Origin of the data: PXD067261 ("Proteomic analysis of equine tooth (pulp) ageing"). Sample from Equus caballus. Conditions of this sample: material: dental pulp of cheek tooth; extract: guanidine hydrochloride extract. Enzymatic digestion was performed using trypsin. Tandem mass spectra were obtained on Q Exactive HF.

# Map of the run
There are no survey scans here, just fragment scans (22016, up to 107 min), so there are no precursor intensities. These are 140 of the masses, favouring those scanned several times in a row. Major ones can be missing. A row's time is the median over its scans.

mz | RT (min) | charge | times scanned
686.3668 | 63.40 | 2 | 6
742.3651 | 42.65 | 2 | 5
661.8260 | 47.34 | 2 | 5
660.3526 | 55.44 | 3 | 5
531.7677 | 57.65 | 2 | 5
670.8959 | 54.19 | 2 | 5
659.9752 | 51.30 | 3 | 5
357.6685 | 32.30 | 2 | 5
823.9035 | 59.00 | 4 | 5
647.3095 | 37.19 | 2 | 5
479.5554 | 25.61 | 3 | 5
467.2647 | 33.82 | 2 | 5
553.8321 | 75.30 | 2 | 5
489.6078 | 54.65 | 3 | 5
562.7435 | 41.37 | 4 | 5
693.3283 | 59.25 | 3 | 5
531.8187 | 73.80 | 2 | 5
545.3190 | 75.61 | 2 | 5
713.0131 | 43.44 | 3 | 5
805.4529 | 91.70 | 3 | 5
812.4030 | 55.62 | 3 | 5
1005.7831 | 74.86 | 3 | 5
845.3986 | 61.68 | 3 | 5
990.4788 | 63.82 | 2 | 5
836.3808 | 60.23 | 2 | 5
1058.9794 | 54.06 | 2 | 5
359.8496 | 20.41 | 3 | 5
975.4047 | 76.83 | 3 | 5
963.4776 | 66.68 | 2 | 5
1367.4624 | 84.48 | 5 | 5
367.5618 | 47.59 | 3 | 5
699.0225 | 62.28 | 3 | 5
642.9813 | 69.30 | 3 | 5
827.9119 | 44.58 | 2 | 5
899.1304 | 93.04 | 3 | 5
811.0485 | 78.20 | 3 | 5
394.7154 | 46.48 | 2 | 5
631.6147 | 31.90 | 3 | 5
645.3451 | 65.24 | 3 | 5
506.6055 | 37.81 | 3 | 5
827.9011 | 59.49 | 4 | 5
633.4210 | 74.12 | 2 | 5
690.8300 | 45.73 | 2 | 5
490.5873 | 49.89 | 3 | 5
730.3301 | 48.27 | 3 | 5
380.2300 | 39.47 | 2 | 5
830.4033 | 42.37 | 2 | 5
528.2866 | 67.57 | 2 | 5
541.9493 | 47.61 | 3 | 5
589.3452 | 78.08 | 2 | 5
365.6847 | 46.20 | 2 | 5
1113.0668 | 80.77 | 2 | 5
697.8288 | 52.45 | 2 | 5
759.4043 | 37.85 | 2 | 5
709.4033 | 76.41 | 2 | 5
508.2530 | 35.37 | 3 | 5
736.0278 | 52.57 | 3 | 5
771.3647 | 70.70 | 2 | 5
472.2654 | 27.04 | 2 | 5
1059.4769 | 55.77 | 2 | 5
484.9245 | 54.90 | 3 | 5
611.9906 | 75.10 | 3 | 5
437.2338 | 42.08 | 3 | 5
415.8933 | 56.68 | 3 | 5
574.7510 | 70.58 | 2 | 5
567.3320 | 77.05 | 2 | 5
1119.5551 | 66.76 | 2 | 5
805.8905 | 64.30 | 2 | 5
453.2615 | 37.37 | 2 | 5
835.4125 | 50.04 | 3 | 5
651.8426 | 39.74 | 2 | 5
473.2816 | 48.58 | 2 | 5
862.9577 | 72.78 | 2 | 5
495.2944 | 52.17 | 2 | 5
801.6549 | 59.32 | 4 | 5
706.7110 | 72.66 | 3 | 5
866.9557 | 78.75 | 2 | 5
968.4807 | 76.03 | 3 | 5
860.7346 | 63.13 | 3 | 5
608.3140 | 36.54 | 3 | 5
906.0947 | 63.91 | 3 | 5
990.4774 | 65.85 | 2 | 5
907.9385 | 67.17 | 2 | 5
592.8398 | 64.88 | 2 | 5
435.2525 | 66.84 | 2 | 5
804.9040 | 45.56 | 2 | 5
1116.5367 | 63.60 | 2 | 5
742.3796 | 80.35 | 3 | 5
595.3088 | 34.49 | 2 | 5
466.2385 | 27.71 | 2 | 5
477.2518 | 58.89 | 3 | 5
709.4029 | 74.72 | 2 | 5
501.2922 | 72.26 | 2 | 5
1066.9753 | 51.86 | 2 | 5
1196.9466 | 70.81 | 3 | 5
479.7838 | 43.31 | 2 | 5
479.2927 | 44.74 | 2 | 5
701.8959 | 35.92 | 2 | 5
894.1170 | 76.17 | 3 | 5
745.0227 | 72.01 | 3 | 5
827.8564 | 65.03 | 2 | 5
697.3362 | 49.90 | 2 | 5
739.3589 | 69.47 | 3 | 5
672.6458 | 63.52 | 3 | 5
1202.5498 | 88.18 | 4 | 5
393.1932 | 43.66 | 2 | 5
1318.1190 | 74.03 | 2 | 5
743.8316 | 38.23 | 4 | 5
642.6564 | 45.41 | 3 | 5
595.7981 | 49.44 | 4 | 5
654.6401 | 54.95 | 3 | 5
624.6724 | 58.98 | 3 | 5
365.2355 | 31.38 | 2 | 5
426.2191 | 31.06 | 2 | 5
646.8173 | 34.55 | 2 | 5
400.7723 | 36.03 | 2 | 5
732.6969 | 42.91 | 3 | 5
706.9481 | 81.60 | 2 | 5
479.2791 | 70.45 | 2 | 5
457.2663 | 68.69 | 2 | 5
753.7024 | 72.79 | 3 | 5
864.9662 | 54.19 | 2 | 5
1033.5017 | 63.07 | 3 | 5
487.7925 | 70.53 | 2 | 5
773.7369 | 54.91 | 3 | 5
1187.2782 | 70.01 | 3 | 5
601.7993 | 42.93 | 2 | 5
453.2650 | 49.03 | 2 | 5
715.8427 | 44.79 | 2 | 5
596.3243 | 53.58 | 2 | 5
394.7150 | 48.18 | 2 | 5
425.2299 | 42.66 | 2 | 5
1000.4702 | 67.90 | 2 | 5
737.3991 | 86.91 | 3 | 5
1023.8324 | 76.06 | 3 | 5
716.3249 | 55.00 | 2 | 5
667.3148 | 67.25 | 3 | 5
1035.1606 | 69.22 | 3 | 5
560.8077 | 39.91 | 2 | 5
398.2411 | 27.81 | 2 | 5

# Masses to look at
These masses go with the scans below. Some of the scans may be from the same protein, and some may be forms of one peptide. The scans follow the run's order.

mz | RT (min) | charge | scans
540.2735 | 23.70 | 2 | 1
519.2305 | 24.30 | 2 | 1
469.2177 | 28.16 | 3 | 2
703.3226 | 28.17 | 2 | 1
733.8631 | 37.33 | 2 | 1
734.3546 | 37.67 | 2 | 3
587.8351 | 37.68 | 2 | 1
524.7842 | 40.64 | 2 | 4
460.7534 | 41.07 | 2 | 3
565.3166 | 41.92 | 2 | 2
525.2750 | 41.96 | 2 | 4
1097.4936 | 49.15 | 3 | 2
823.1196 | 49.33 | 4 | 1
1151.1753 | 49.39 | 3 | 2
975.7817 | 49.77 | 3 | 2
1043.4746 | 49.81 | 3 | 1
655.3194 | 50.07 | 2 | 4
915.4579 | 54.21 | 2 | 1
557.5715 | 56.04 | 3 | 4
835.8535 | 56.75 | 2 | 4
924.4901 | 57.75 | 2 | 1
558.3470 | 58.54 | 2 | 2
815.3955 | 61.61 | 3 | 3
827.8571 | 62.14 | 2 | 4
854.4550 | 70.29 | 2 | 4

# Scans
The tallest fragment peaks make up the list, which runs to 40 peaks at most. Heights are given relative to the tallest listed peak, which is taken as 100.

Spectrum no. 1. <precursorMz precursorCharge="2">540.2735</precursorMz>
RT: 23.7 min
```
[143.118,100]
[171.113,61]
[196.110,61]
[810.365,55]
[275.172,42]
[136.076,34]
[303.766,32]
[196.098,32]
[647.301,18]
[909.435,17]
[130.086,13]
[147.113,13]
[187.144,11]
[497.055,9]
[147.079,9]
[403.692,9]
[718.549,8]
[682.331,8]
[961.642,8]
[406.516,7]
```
Proposed sequence: AVVFSEDGQK
How sure: 0.90
Next best: none found
Fragment annotation:
- y1, 147.11
- y2, 275.17
- y7, 810.37
- y8, 909.44
- b2, 171.11
- y1-NH3, 130.09
- a2, 143.12

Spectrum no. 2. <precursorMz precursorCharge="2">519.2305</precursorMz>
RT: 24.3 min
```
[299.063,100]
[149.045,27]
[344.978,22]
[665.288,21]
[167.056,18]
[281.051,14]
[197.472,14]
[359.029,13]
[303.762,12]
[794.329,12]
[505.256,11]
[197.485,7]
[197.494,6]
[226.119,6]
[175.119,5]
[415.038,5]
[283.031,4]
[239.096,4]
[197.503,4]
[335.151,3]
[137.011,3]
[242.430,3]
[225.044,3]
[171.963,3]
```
Proposed sequence: GSVEC(cam)GIC(cam)R
How sure: 0.99
Next best: none found
Fragment annotation:
- y1, 175.12
- y2, 335.15
- y4, 505.26
- y5, 665.29
- y6, 794.33
- b3-H2O, 226.12

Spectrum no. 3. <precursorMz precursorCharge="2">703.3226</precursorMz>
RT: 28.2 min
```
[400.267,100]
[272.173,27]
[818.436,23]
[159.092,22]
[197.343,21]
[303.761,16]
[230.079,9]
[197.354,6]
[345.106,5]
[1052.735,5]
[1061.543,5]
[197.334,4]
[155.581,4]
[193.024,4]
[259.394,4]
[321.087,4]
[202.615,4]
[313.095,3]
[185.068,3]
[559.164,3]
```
Proposed sequence: DNDGWTTTDPRK
How sure: 0.90
Next best: none found
Fragment annotation:
- y3, 400.27
- y7, 818.44
- y9, 1061.54
- b2, 230.08
- b3, 345.11
- imm W, 159.09

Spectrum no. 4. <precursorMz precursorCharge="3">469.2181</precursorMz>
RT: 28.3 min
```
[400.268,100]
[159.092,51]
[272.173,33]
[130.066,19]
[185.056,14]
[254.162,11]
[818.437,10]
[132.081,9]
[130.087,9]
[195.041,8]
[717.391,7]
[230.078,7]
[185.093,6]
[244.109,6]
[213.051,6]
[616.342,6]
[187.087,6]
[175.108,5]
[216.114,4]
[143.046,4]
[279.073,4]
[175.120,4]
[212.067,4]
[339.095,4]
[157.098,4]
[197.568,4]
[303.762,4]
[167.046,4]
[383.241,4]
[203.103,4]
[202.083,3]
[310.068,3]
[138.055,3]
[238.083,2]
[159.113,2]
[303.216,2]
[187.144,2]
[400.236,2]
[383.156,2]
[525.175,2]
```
Same neutral mass as scan 3, at another charge and at about the same time. Recurring here: scan 3's b2, y3 and y7.
Proposed sequence: DNDGWTTTDPRK
How sure: 0.99
Next best: none found
Fragment annotation:
- y2, 303.22
- y3, 400.27
- y5, 616.34
- y6, 717.39
- y7, 818.44
- b2, 230.08
- y1-NH3, 130.09
- y3-NH3, 383.24
- b2-H2O, 212.07
- b2-NH3, 213.05
- a2, 202.08
- internal-TT-CO, 175.11
- internal-TT-H2O, 185.09
- internal-TT, 203.10
- internal-GW-CO, 216.11
- internal-GW, 244.11
- internal-PR, 254.16
- imm W, 159.09

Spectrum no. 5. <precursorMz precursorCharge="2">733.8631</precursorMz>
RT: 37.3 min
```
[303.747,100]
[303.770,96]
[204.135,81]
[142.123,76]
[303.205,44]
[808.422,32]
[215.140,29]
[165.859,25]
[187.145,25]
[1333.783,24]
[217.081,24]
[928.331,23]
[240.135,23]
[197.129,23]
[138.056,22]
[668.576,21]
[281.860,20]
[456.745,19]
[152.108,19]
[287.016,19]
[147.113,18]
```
Proposed sequence: LTDSNQFQTEVGK
How sure: 0.90
Next best: none found
Fragment annotation:
- y1, 147.11
- y2, 204.14
- y3, 303.21
- y7, 808.42
- b2, 215.14
- b2-H2O, 197.13
- a2, 187.15

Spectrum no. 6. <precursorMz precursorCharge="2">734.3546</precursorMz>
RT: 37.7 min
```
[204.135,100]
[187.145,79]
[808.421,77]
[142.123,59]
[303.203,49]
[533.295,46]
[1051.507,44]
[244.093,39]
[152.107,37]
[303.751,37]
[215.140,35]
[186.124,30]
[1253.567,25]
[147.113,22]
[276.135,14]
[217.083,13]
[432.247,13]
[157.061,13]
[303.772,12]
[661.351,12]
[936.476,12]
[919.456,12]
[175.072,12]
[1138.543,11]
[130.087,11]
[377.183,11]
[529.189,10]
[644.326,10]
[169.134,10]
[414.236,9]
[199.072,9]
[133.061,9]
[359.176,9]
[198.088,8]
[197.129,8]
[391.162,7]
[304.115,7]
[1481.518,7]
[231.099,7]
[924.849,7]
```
Against scan 5, the neutral mass is about 0.98 Da heavier. Shared peaks include that scan's b2, y1, y2, y3 and y7.
Proposed sequence: LTDSN(deam)QFQTEVGK
How sure: 0.95
Next best: none found
Fragment annotation:
- y1, 147.11
- y2, 204.14
- y3, 303.20
- y4, 432.25
- y5, 533.30
- y6, 661.35
- y7, 808.42
- y8, 936.48
- y9, 1051.51
- y10, 1138.54
- y11, 1253.57
- b2, 215.14
- y1-NH3, 130.09
- y2-H2O, 186.12
- y4-H2O, 414.24
- y6-NH3, 644.33
- y8-NH3, 919.46
- b2-H2O, 197.13
- a2, 187.15
- internal-TD-H2O, 199.07
- internal-TD, 217.08
- internal-TE, 231.10
- internal-N(deam)Q, 244.09
- internal-QF, 276.14
- internal-TDS, 304.12
- internal-FQT, 377.18
- internal-N(deam)QF, 391.16

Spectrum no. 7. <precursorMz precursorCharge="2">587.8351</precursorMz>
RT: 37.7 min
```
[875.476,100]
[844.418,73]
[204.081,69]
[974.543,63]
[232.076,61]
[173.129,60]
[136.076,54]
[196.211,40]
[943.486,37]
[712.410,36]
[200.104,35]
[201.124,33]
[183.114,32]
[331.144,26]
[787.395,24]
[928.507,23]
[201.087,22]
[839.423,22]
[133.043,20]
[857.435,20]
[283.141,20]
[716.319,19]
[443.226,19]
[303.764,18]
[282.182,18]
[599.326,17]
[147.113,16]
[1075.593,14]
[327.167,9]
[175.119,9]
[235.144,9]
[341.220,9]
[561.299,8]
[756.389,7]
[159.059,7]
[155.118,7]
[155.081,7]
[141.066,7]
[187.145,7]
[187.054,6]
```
Proposed sequence: VTVYLRPGQAA
How sure: 0.99
Next best: none found
Fragment annotation:
- y5, 443.23
- y6, 599.33
- y7, 712.41
- y8, 875.48
- y9, 974.54
- y10, 1075.59
- b2, 201.12
- b2-H2O, 183.11
- b3-H2O, 282.18
- a2, 173.13
- internal-PG, 155.08
- internal-QA, 200.10
- internal-PGQ, 283.14
- imm Y, 136.08

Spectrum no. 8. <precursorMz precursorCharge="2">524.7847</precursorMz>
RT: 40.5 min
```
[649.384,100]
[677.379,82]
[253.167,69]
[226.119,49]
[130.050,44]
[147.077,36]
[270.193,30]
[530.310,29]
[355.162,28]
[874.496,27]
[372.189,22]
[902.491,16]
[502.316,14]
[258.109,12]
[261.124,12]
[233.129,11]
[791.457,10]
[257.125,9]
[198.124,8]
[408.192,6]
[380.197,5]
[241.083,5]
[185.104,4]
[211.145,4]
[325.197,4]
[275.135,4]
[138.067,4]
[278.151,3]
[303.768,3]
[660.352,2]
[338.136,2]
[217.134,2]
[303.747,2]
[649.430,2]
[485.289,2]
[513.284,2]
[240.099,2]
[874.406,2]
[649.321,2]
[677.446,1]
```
Proposed sequence: IRPYFPQQ
How sure: 0.99
Next best: none found
Fragment annotation:
- y1, 147.08
- y2, 275.14
- y3, 372.19
- b2, 270.19
- b4, 530.31
- b5, 677.38
- b7, 902.49
- y1-NH3, 130.05
- y2-H2O, 257.13
- y2-NH3, 258.11
- y3-NH3, 355.16
- b2-NH3, 253.17
- b4-NH3, 513.28
- b5-NH3, 660.35
- a4, 502.32
- a5, 649.38
- a7, 874.50
- internal-PQ-CO, 198.12
- internal-PQ, 226.12
- internal-PY-CO, 233.13
- internal-PY, 261.12
- internal-PYF, 408.19

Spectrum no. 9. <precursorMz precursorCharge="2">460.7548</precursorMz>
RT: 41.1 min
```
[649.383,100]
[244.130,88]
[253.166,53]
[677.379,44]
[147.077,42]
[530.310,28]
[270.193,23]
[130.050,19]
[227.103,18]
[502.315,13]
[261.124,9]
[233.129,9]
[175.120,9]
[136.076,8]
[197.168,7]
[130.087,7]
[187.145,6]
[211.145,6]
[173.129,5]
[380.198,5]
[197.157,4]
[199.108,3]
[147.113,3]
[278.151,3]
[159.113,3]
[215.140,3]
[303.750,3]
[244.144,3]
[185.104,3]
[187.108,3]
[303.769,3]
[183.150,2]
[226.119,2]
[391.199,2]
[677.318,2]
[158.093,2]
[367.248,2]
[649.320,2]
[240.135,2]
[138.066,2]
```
Compared with scan 8, the neutral mass is about 128.06 Da lighter. Recurring here: scan 8's b2, b4, b5 and y1. Moved by the same mass: that scan's y3 to 244.13 (y2 here).
Proposed sequence: IRPYFPQ
How sure: 0.98
Next best: none found
Fragment annotation:
- y1, 147.08
- y2, 244.13
- y3, 391.20
- b2, 270.19
- b3, 367.25
- b4, 530.31
- b5, 677.38
- y1-NH3, 130.05
- y2-H2O, 226.12
- y2-NH3, 227.10
- b2-NH3, 253.17
- a4, 502.32
- a5, 649.38
- internal-PY-CO, 233.13
- internal-PY, 261.12
- imm Y, 136.08

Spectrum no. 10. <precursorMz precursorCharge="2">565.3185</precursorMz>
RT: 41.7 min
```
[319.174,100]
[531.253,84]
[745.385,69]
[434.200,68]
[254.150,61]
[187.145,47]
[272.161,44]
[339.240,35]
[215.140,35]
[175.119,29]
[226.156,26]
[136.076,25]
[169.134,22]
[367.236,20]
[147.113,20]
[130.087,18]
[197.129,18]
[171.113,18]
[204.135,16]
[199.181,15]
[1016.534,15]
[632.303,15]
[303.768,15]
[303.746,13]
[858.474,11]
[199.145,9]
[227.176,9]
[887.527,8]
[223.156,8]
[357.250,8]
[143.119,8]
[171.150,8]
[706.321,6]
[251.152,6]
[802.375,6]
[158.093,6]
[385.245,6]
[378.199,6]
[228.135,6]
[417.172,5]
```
Proposed sequence: LGTILTPN(deam)GSR
How sure: 0.98
Next best: none found
Fragment annotation:
- y1, 175.12
- y3, 319.17
- y4, 434.20
- y5, 531.25
- y6, 632.30
- y7, 745.39
- y8, 858.47
- y10, 1016.53
- b2, 171.11
- b3, 272.16
- b4, 385.25
- y1-NH3, 158.09
- y4-NH3, 417.17
- b3-H2O, 254.15
- b4-H2O, 367.24
- a2, 143.12
- a4, 357.25
- internal-TI-CO, 187.15
- internal-TI-H2O, 197.13
- internal-IL-CO, 199.18
- internal-TI, 215.14
- internal-IL, 227.18

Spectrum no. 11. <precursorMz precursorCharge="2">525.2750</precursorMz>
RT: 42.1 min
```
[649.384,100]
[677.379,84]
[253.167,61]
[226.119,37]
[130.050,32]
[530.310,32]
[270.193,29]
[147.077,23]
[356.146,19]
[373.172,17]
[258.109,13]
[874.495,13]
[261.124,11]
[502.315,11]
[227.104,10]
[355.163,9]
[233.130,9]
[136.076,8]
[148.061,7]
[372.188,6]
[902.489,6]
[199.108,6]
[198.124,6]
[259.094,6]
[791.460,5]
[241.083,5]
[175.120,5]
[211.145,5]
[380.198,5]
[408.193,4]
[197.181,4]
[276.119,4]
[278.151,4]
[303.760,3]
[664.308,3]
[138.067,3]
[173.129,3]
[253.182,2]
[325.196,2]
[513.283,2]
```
Against scan 8, this peptide measures about 0.98 Da heavier. Recurring here: that scan's b2, b4, b5 and b7. Shifted by that mass: that scan's y1 to 148.06, y2 to 276.12, y3 to 373.17.
Proposed sequence: IRPYFPQQ(deam)
How sure: 0.95
Next best: none found
Fragment annotation:
- y1, 148.06
- y2, 276.12
- y3, 373.17
- b2, 270.19
- b4, 530.31
- b5, 677.38
- b7, 902.49
- y1-H2O, 130.05
- y2-H2O, 258.11
- y2-NH3, 259.09
- y3-H2O, 355.16
- y3-NH3, 356.15
- b2-NH3, 253.17
- b4-NH3, 513.28
- a4, 502.32
- a5, 649.38
- a7, 874.50
- internal-PQ-CO, 198.12
- internal-PQ, 226.12
- internal-PY-CO, 233.13
- internal-PY, 261.12
- internal-PYF, 408.19
- imm Y, 136.08

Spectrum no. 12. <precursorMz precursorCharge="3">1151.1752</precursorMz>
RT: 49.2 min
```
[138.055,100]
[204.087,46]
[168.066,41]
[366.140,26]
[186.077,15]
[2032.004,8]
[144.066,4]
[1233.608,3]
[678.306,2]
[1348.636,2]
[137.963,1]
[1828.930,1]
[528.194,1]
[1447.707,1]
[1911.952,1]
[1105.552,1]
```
Proposed sequence: no confident match

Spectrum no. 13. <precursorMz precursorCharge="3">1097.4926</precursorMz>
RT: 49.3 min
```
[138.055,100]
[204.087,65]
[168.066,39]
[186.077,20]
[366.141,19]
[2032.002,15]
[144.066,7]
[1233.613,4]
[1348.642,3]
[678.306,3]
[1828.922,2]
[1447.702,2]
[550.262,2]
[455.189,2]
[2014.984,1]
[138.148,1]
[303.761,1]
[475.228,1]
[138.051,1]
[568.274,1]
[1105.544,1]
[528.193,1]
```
Proposed sequence: no peptide assigned

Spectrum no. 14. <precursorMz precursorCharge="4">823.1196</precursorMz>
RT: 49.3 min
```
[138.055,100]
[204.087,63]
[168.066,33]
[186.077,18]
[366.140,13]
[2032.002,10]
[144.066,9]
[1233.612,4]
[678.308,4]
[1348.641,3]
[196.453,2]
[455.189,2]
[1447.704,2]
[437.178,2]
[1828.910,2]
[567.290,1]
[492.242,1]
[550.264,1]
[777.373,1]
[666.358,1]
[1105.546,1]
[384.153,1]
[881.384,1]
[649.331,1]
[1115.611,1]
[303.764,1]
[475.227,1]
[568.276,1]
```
Proposed sequence: not identified

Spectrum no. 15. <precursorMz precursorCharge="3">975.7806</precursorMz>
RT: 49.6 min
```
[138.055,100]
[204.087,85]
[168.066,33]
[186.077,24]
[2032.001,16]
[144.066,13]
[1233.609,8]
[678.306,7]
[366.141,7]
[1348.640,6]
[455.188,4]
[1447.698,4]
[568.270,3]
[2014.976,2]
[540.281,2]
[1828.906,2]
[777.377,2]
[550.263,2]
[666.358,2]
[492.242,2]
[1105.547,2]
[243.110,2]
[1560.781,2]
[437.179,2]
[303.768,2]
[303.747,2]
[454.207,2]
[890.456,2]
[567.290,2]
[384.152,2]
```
Proposed sequence: unassigned

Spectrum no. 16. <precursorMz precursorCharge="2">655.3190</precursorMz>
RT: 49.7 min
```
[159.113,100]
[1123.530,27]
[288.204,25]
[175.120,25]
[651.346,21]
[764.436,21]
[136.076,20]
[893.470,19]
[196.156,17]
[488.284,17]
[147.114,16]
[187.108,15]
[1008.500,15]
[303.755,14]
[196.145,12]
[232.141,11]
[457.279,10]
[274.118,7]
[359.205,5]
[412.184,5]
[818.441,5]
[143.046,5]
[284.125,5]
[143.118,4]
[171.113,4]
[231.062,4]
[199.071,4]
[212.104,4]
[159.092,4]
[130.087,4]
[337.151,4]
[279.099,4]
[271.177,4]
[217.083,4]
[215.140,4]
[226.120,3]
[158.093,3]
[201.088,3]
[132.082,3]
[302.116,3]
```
Proposed sequence: SVDDELYAELR
How sure: 0.99
Next best: none found
Fragment annotation:
- y1, 175.12
- y2, 288.20
- y4, 488.28
- y5, 651.35
- y6, 764.44
- y7, 893.47
- y8, 1008.50
- y9, 1123.53
- b2, 187.11
- y1-NH3, 158.09
- y2-NH3, 271.18
- b3-H2O, 284.13
- a2, 159.11
- internal-AE, 201.09
- internal-DD, 231.06
- imm Y, 136.08

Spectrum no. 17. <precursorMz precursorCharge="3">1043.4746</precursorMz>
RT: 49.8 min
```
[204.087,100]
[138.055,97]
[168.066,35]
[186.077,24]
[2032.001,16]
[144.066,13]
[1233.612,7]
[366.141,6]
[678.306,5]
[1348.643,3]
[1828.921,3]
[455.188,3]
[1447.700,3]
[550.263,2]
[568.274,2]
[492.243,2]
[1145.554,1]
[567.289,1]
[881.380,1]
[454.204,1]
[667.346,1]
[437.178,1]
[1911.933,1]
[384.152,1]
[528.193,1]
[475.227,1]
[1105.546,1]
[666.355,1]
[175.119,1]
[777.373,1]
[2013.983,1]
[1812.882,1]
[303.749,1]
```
Proposed sequence: none found

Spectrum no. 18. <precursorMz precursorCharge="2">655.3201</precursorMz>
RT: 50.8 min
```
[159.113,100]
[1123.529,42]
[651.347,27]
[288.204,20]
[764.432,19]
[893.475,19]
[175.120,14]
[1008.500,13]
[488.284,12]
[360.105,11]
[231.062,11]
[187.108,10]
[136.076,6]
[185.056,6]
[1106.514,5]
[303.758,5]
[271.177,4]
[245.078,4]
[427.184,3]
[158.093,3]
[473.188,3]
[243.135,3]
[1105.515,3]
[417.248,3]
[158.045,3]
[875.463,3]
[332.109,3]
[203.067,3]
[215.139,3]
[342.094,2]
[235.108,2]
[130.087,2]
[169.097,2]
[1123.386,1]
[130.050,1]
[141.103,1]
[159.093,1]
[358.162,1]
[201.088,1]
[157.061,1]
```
Same precursor as scan 16. Recurring here: scan 16's y1, y2, y4, y5, y6, y7, y8 and y9.
Proposed sequence: SVDDELYAELR
How sure: 0.99
Next best: none found
Fragment annotation:
- y1, 175.12
- y2, 288.20
- y3, 417.25
- y4, 488.28
- y5, 651.35
- y6, 764.43
- y7, 893.48
- y8, 1008.50
- y9, 1123.53
- b2, 187.11
- y1-NH3, 158.09
- y2-NH3, 271.18
- y7-H2O, 875.46
- y9-H2O, 1105.52
- b2-H2O, 169.10
- a2, 159.11
- internal-AE, 201.09
- internal-DD-CO, 203.07
- internal-EL-CO, 215.14
- internal-DD, 231.06
- internal-YA, 235.11
- internal-EL, 243.14
- internal-DE, 245.08
- internal-DDE-H2O, 342.09
- internal-DEL, 358.16
- internal-DDE, 360.11
- internal-DDEL, 473.19
- imm Y, 136.08

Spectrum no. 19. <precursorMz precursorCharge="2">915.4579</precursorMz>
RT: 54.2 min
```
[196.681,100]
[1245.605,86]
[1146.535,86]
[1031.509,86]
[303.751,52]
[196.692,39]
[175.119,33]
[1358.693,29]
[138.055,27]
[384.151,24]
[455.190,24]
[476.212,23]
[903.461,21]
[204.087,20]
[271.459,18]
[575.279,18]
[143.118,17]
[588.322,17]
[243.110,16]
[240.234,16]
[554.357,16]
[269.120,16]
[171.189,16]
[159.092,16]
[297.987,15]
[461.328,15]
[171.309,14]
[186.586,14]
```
Proposed sequence: GTAGNALVDGASQLVGEN(deam)R
How sure: 0.85
Next best: anything else, probability 0.15
Fragment annotation:
- y1, 175.12
- y4, 476.21
- y5, 575.28
- y8, 903.46
- y10, 1031.51
- y11, 1146.54
- y12, 1245.61
- y13, 1358.69
- b4-H2O, 269.12
- b5-NH3, 384.15
- b6-NH3, 455.19
- internal-AGN, 243.11

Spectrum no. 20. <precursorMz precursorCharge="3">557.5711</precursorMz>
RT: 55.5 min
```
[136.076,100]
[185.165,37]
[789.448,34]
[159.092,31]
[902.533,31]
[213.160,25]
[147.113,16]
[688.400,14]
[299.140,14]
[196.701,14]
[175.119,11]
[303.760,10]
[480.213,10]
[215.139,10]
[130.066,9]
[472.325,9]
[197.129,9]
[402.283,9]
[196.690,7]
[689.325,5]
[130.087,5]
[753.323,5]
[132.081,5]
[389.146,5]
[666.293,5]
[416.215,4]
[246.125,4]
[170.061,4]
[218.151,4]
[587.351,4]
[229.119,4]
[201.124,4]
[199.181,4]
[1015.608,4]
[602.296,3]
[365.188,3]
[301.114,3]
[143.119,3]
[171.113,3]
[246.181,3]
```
Proposed sequence: YYWGGQYSWDM(ox)AK
How sure: 0.99
Next best: none found
Fragment annotation:
- y1, 147.11
- y2, 218.15
- y3, 365.19
- y4, 480.21
- y5, 666.29
- y6, 753.32
- y1-NH3, 130.09
- y2-NH3, 201.12
- y4-CH4SO, 416.22
- y5-CH4SO, 602.30
- y6-CH4SO, 689.33
- a2, 299.14
- internal-SWD, 389.15
- imm Y, 136.08
- imm W, 159.09
Further peaks fit a co-eluting peptide: VLITTDLLAR (2+), giving y1 175.12, b2 213.16, y4 472.33, y5 587.35, y6 688.40, y7 789.45, y8 902.53

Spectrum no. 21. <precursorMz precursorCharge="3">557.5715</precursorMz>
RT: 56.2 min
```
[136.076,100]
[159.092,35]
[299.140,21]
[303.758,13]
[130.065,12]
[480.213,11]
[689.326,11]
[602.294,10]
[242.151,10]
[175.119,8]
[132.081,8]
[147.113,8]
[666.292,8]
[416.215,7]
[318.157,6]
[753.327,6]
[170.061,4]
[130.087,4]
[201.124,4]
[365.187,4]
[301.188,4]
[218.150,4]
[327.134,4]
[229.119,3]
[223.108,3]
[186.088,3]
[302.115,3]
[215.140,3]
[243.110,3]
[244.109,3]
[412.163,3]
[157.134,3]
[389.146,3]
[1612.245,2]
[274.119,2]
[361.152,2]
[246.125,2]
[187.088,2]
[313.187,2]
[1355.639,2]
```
Same precursor as scan 20. Shared peaks include that scan's y1, y2, y3, y4, y5 and y6.
Proposed sequence: YYWGGQYSWDM(ox)AK
How sure: 0.99
Next best: none found
Fragment annotation:
- y1, 147.11
- y2, 218.15
- y3, 365.19
- y4, 480.21
- y5, 666.29
- y6, 753.33
- b2, 327.13
- y1-NH3, 130.09
- y2-NH3, 201.12
- y3-CH4SO, 301.19
- y4-CH4SO, 416.22
- y5-CH4SO, 602.29
- y6-CH4SO, 689.33
- a2, 299.14
- internal-GQ, 186.09
- internal-GGQ, 243.11
- internal-WG, 244.11
- internal-SW-CO, 246.13
- internal-SW, 274.12
- internal-WD, 302.12
- internal-SWD, 389.15
- imm Y, 136.08
- imm W, 159.09

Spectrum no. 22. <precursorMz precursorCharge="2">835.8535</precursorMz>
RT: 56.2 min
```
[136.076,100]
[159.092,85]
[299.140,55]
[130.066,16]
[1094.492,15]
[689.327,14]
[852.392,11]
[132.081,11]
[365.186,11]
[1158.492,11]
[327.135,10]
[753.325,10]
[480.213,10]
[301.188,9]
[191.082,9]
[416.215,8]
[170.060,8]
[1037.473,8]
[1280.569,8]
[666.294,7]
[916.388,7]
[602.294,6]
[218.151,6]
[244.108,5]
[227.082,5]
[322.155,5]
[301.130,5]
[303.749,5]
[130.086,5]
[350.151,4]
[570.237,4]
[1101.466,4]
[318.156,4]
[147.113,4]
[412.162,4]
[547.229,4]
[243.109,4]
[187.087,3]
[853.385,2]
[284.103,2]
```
Same neutral mass as scan 21, at another charge and at about the same time. Recurring here: that scan's b2, y1, y2, y3, y4, y5 and y6.
Proposed sequence: YYWGGQYSWDM(ox)AK
How sure: 0.99
Next best: none found
Fragment annotation:
- y1, 147.11
- y2, 218.15
- y3, 365.19
- y4, 480.21
- y5, 666.29
- y6, 753.33
- y7, 916.39
- y9, 1101.47
- y10, 1158.49
- b2, 327.14
- b4, 570.24
- y1-NH3, 130.09
- y3-CH4SO, 301.19
- y4-CH4SO, 416.22
- y5-CH4SO, 602.29
- y6-CH4SO, 689.33
- y7-CH4SO, 852.39
- y9-CH4SO, 1037.47
- y10-CH4SO, 1094.49
- y11-CH4SO, 1280.57
- a2, 299.14
- internal-GGQ, 243.11
- internal-WG, 244.11
- internal-WGG, 301.13
- internal-YW-CO, 322.16
- internal-YW, 350.15
- imm Y, 136.08
- imm W, 159.09

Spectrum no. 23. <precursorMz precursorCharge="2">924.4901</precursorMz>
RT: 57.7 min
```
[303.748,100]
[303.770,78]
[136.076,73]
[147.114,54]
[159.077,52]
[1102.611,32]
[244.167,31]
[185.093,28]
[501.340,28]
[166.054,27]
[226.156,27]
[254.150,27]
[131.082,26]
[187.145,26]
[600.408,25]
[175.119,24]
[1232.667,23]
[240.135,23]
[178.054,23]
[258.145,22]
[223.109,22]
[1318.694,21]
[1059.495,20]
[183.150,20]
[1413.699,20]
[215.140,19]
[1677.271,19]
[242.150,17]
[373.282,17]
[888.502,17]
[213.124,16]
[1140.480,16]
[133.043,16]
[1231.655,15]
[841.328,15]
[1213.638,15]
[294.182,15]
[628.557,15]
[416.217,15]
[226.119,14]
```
Proposed sequence: SAVGTLSEDSSNVVQLIK isolated at M+1
How sure: 0.90
Next best: none found
Fragment annotation:
- y1, 147.11
- y3, 373.28
- y4, 501.34
- y5, 600.41
- y10, 1102.61
- y11, 1231.66
- y12, 1318.69
- b2, 159.08
- b3, 258.15
- b5, 416.22
- y11-H2O, 1213.64
- b3-H2O, 240.14
- a2, 131.08
- y11 iso1, 1232.67

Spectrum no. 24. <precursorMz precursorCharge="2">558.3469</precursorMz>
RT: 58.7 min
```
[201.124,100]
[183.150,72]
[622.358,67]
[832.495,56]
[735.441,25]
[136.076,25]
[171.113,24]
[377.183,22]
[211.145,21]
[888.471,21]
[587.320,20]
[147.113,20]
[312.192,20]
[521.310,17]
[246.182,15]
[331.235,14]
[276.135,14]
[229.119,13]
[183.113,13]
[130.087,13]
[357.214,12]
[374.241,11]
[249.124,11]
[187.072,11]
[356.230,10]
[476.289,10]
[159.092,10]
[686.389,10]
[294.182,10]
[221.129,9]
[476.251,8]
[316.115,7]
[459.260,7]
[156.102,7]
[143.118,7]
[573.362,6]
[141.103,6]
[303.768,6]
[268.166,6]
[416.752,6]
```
Proposed sequence: IGIPITFQVK
How sure: 0.99
Next best: none found
Fragment annotation:
- y1, 147.11
- y2, 246.18
- y3, 374.24
- y4, 521.31
- y5, 622.36
- y6, 735.44
- y7, 832.50
- y7^2+, 416.75
- b2, 171.11
- y1-NH3, 130.09
- y3-H2O, 356.23
- y3-NH3, 357.21
- a2, 143.12
- internal-GIP, 268.17
- internal-PIT-H2O, 294.18
- internal-PIT, 312.19
- internal-TFQ, 377.18
- internal-PITF, 459.26
- internal-TFQV, 476.25
- internal-PITFQ, 587.32
- internal-PITFQV, 686.39

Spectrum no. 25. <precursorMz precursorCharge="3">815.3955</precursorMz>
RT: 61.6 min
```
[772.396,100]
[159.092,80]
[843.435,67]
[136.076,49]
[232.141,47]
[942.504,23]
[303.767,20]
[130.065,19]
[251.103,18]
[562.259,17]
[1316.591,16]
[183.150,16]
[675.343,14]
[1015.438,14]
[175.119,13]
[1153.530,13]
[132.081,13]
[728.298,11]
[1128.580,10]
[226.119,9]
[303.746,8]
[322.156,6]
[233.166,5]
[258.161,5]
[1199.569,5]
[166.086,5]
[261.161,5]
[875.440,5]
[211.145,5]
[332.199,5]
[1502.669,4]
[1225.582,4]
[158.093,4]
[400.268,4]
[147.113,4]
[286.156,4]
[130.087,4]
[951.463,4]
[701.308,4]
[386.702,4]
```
Proposed sequence: DYSPQHPGTGLYWVAPLNTDGR
How sure: 0.90
Next best: none found
Fragment annotation:
- y1, 175.12
- y2, 232.14
- y5, 562.26
- y6, 675.34
- y7, 772.40
- y7^2+, 386.70
- y8, 843.44
- y9, 942.50
- y10, 1128.58
- b6, 728.30
- b11, 1153.53
- b12, 1316.59
- b13, 1502.67
- y1-NH3, 158.09
- a2, 251.10
- internal-PL-CO, 183.15
- internal-PL, 211.15
- internal-PQ, 226.12
- internal-WV-CO, 258.16
- internal-WV, 286.16
- imm Y, 136.08
- imm W, 159.09

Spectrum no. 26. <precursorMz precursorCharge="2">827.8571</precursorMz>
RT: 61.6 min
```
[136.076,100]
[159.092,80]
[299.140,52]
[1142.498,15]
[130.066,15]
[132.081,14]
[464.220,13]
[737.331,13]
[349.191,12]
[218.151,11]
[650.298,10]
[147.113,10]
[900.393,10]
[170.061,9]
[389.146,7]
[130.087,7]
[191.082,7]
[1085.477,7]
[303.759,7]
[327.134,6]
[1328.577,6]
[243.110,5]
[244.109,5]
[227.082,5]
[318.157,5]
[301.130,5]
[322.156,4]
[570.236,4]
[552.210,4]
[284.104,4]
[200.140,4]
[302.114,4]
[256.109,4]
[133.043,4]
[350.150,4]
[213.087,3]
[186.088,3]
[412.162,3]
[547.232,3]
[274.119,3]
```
Compared with scan 20, this peptide measures about 15.99 Da lighter. The peaks in common include that scan's y1 and y2. Shifted by that mass: that scan's y3 to 349.19, y4 to 464.22, y5 to 650.30, y6 to 737.33.
Proposed sequence: YYWGGQYSWDMAK
How sure: 0.99
Next best: none found
Fragment annotation:
- y1, 147.11
- y2, 218.15
- y3, 349.19
- y4, 464.22
- y5, 650.30
- y6, 737.33
- y7, 900.39
- y9, 1085.48
- y10, 1142.50
- y11, 1328.58
- b2, 327.13
- b4, 570.24
- y1-NH3, 130.09
- y2-H2O, 200.14
- a2, 299.14
- internal-GQ, 186.09
- internal-GGQ, 243.11
- internal-WG, 244.11
- internal-SW-H2O, 256.11
- internal-SW, 274.12
- internal-WGG, 301.13
- internal-WD, 302.11
- internal-YW-CO, 322.16
- internal-YW, 350.15
- internal-SWD, 389.15
- internal-YSWD, 552.21
- imm Y, 136.08
- imm W, 159.09

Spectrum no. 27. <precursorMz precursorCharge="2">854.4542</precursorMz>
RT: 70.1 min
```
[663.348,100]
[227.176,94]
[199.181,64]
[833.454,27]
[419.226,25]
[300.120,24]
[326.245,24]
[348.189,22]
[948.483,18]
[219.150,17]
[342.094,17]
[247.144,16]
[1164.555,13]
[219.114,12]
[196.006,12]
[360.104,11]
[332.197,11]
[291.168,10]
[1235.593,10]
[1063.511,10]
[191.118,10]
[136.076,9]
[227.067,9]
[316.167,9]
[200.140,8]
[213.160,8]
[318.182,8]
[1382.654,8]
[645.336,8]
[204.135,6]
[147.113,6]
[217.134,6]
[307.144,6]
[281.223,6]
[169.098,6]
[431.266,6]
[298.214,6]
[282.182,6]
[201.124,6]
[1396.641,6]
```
Proposed sequence: LLVFATDN(deam)GLPFAGSGK
How sure: 0.99
Next best: none found
Fragment annotation:
- y1, 147.11
- y2, 204.14
- y3, 291.17
- y4, 348.19
- y5, 419.23
- y7, 663.35
- y9, 833.45
- y10, 948.48
- y11, 1063.51
- y12, 1164.56
- y13, 1235.59
- y14, 1382.65
- b2, 227.18
- b3, 326.25
- y7-H2O, 645.34
- a2, 199.18
- internal-FA-CO, 191.12
- internal-LV, 213.16
- internal-FA, 219.11
- internal-VF-CO, 219.15
- internal-VF, 247.14
- internal-PFA, 316.17
- internal-VFA, 318.18
- internal-LVFA, 431.27

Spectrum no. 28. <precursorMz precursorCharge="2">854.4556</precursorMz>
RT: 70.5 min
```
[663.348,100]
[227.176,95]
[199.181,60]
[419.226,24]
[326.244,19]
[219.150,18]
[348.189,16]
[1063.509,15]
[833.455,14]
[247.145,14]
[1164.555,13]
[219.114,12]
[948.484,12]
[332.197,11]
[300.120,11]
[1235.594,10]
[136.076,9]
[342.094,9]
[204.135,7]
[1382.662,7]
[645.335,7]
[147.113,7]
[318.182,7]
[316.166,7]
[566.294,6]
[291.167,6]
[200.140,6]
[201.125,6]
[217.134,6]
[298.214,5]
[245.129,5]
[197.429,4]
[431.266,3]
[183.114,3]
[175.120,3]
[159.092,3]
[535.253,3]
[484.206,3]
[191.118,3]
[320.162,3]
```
Same precursor as scan 27 and at about the same time. Shared peaks include that scan's y5, y7, y9, y10, y11, y12, y13 and y14.
Proposed sequence: LLVFATDN(deam)GLPFAGSGK
How sure: 0.99
Next best: none found
Fragment annotation:
- y1, 147.11
- y2, 204.14
- y3, 291.17
- y4, 348.19
- y5, 419.23
- y6, 566.29
- y7, 663.35
- y9, 833.46
- y10, 948.48
- y11, 1063.51
- y12, 1164.56
- y13, 1235.59
- y14, 1382.66
- b2, 227.18
- b3, 326.24
- y7-H2O, 645.34
- a2, 199.18
- internal-FA-CO, 191.12
- internal-PF-CO, 217.13
- internal-FA, 219.11
- internal-VF-CO, 219.15
- internal-PF, 245.13
- internal-VF, 247.15
- internal-PFA, 316.17
- internal-VFA, 318.18
- internal-FAT, 320.16
- internal-LVFA, 431.27

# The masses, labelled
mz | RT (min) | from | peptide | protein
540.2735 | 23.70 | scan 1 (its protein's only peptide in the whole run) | AVVFSEDGQK | WDR55 (rests on one peptide)
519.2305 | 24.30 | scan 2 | GSVEC(cam)GIC(cam)R | a variant or close relative of ITGB2
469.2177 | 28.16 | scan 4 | DNDGWTTTDPRK | FGB
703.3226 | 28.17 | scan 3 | DNDGWTTTDPRK | FGB
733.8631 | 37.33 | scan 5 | LTDSNQFQTEVGK | ITGB2
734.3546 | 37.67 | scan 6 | LTDSN(deam)QFQTEVGK | ITGB2
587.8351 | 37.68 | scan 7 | VTVYLRPGQAA | ITGB2
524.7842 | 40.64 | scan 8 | IRPYFPQQ | FGB
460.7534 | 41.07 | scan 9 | IRPYFPQ | FGB
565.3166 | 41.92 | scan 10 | LGTILTPN(deam)GSR | ITGB2
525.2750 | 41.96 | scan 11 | IRPYFPQQ(deam) | FGB
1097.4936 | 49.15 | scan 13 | not assigned | -
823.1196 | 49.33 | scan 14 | not assigned | -
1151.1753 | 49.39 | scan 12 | not assigned | -
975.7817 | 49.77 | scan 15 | not assigned | -
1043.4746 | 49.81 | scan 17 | not assigned | -
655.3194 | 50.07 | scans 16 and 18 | SVDDELYAELR | PPBP
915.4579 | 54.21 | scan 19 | GTAGNALVDGASQLVGEN(deam)R | FGB
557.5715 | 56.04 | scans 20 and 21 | YYWGGQYSWDM(ox)AK | FGB
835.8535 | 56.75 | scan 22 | YYWGGQYSWDM(ox)AK | FGB
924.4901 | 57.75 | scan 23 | SAVGTLSEDSSNVVQLIK isolated at M+1 | ITGB2
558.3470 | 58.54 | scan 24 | IGIPITFQVK | ITGB2
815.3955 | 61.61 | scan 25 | DYSPQHPGTGLYWVAPLNTDGR | OLFM4
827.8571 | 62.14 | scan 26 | YYWGGQYSWDMAK | FGB
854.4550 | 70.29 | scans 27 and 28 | LLVFATDN(deam)GLPFAGSGK | ITGB2

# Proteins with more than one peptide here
- Scans 2, 5, 6, 7, 10, 23, 24, 27 and 28: 7 peptides of Integrin beta (ITGB2, A0A5F5PN54) or of its close relatives.
- Scans 3, 4, 8, 9, 11, 19, 20, 21, 22 and 26: 5 peptides of Fibrinogen beta chain (FGB, F6PH38). These scans cover residues 381-399, 415-426, 450-462 and 488-495 of its 495 residues.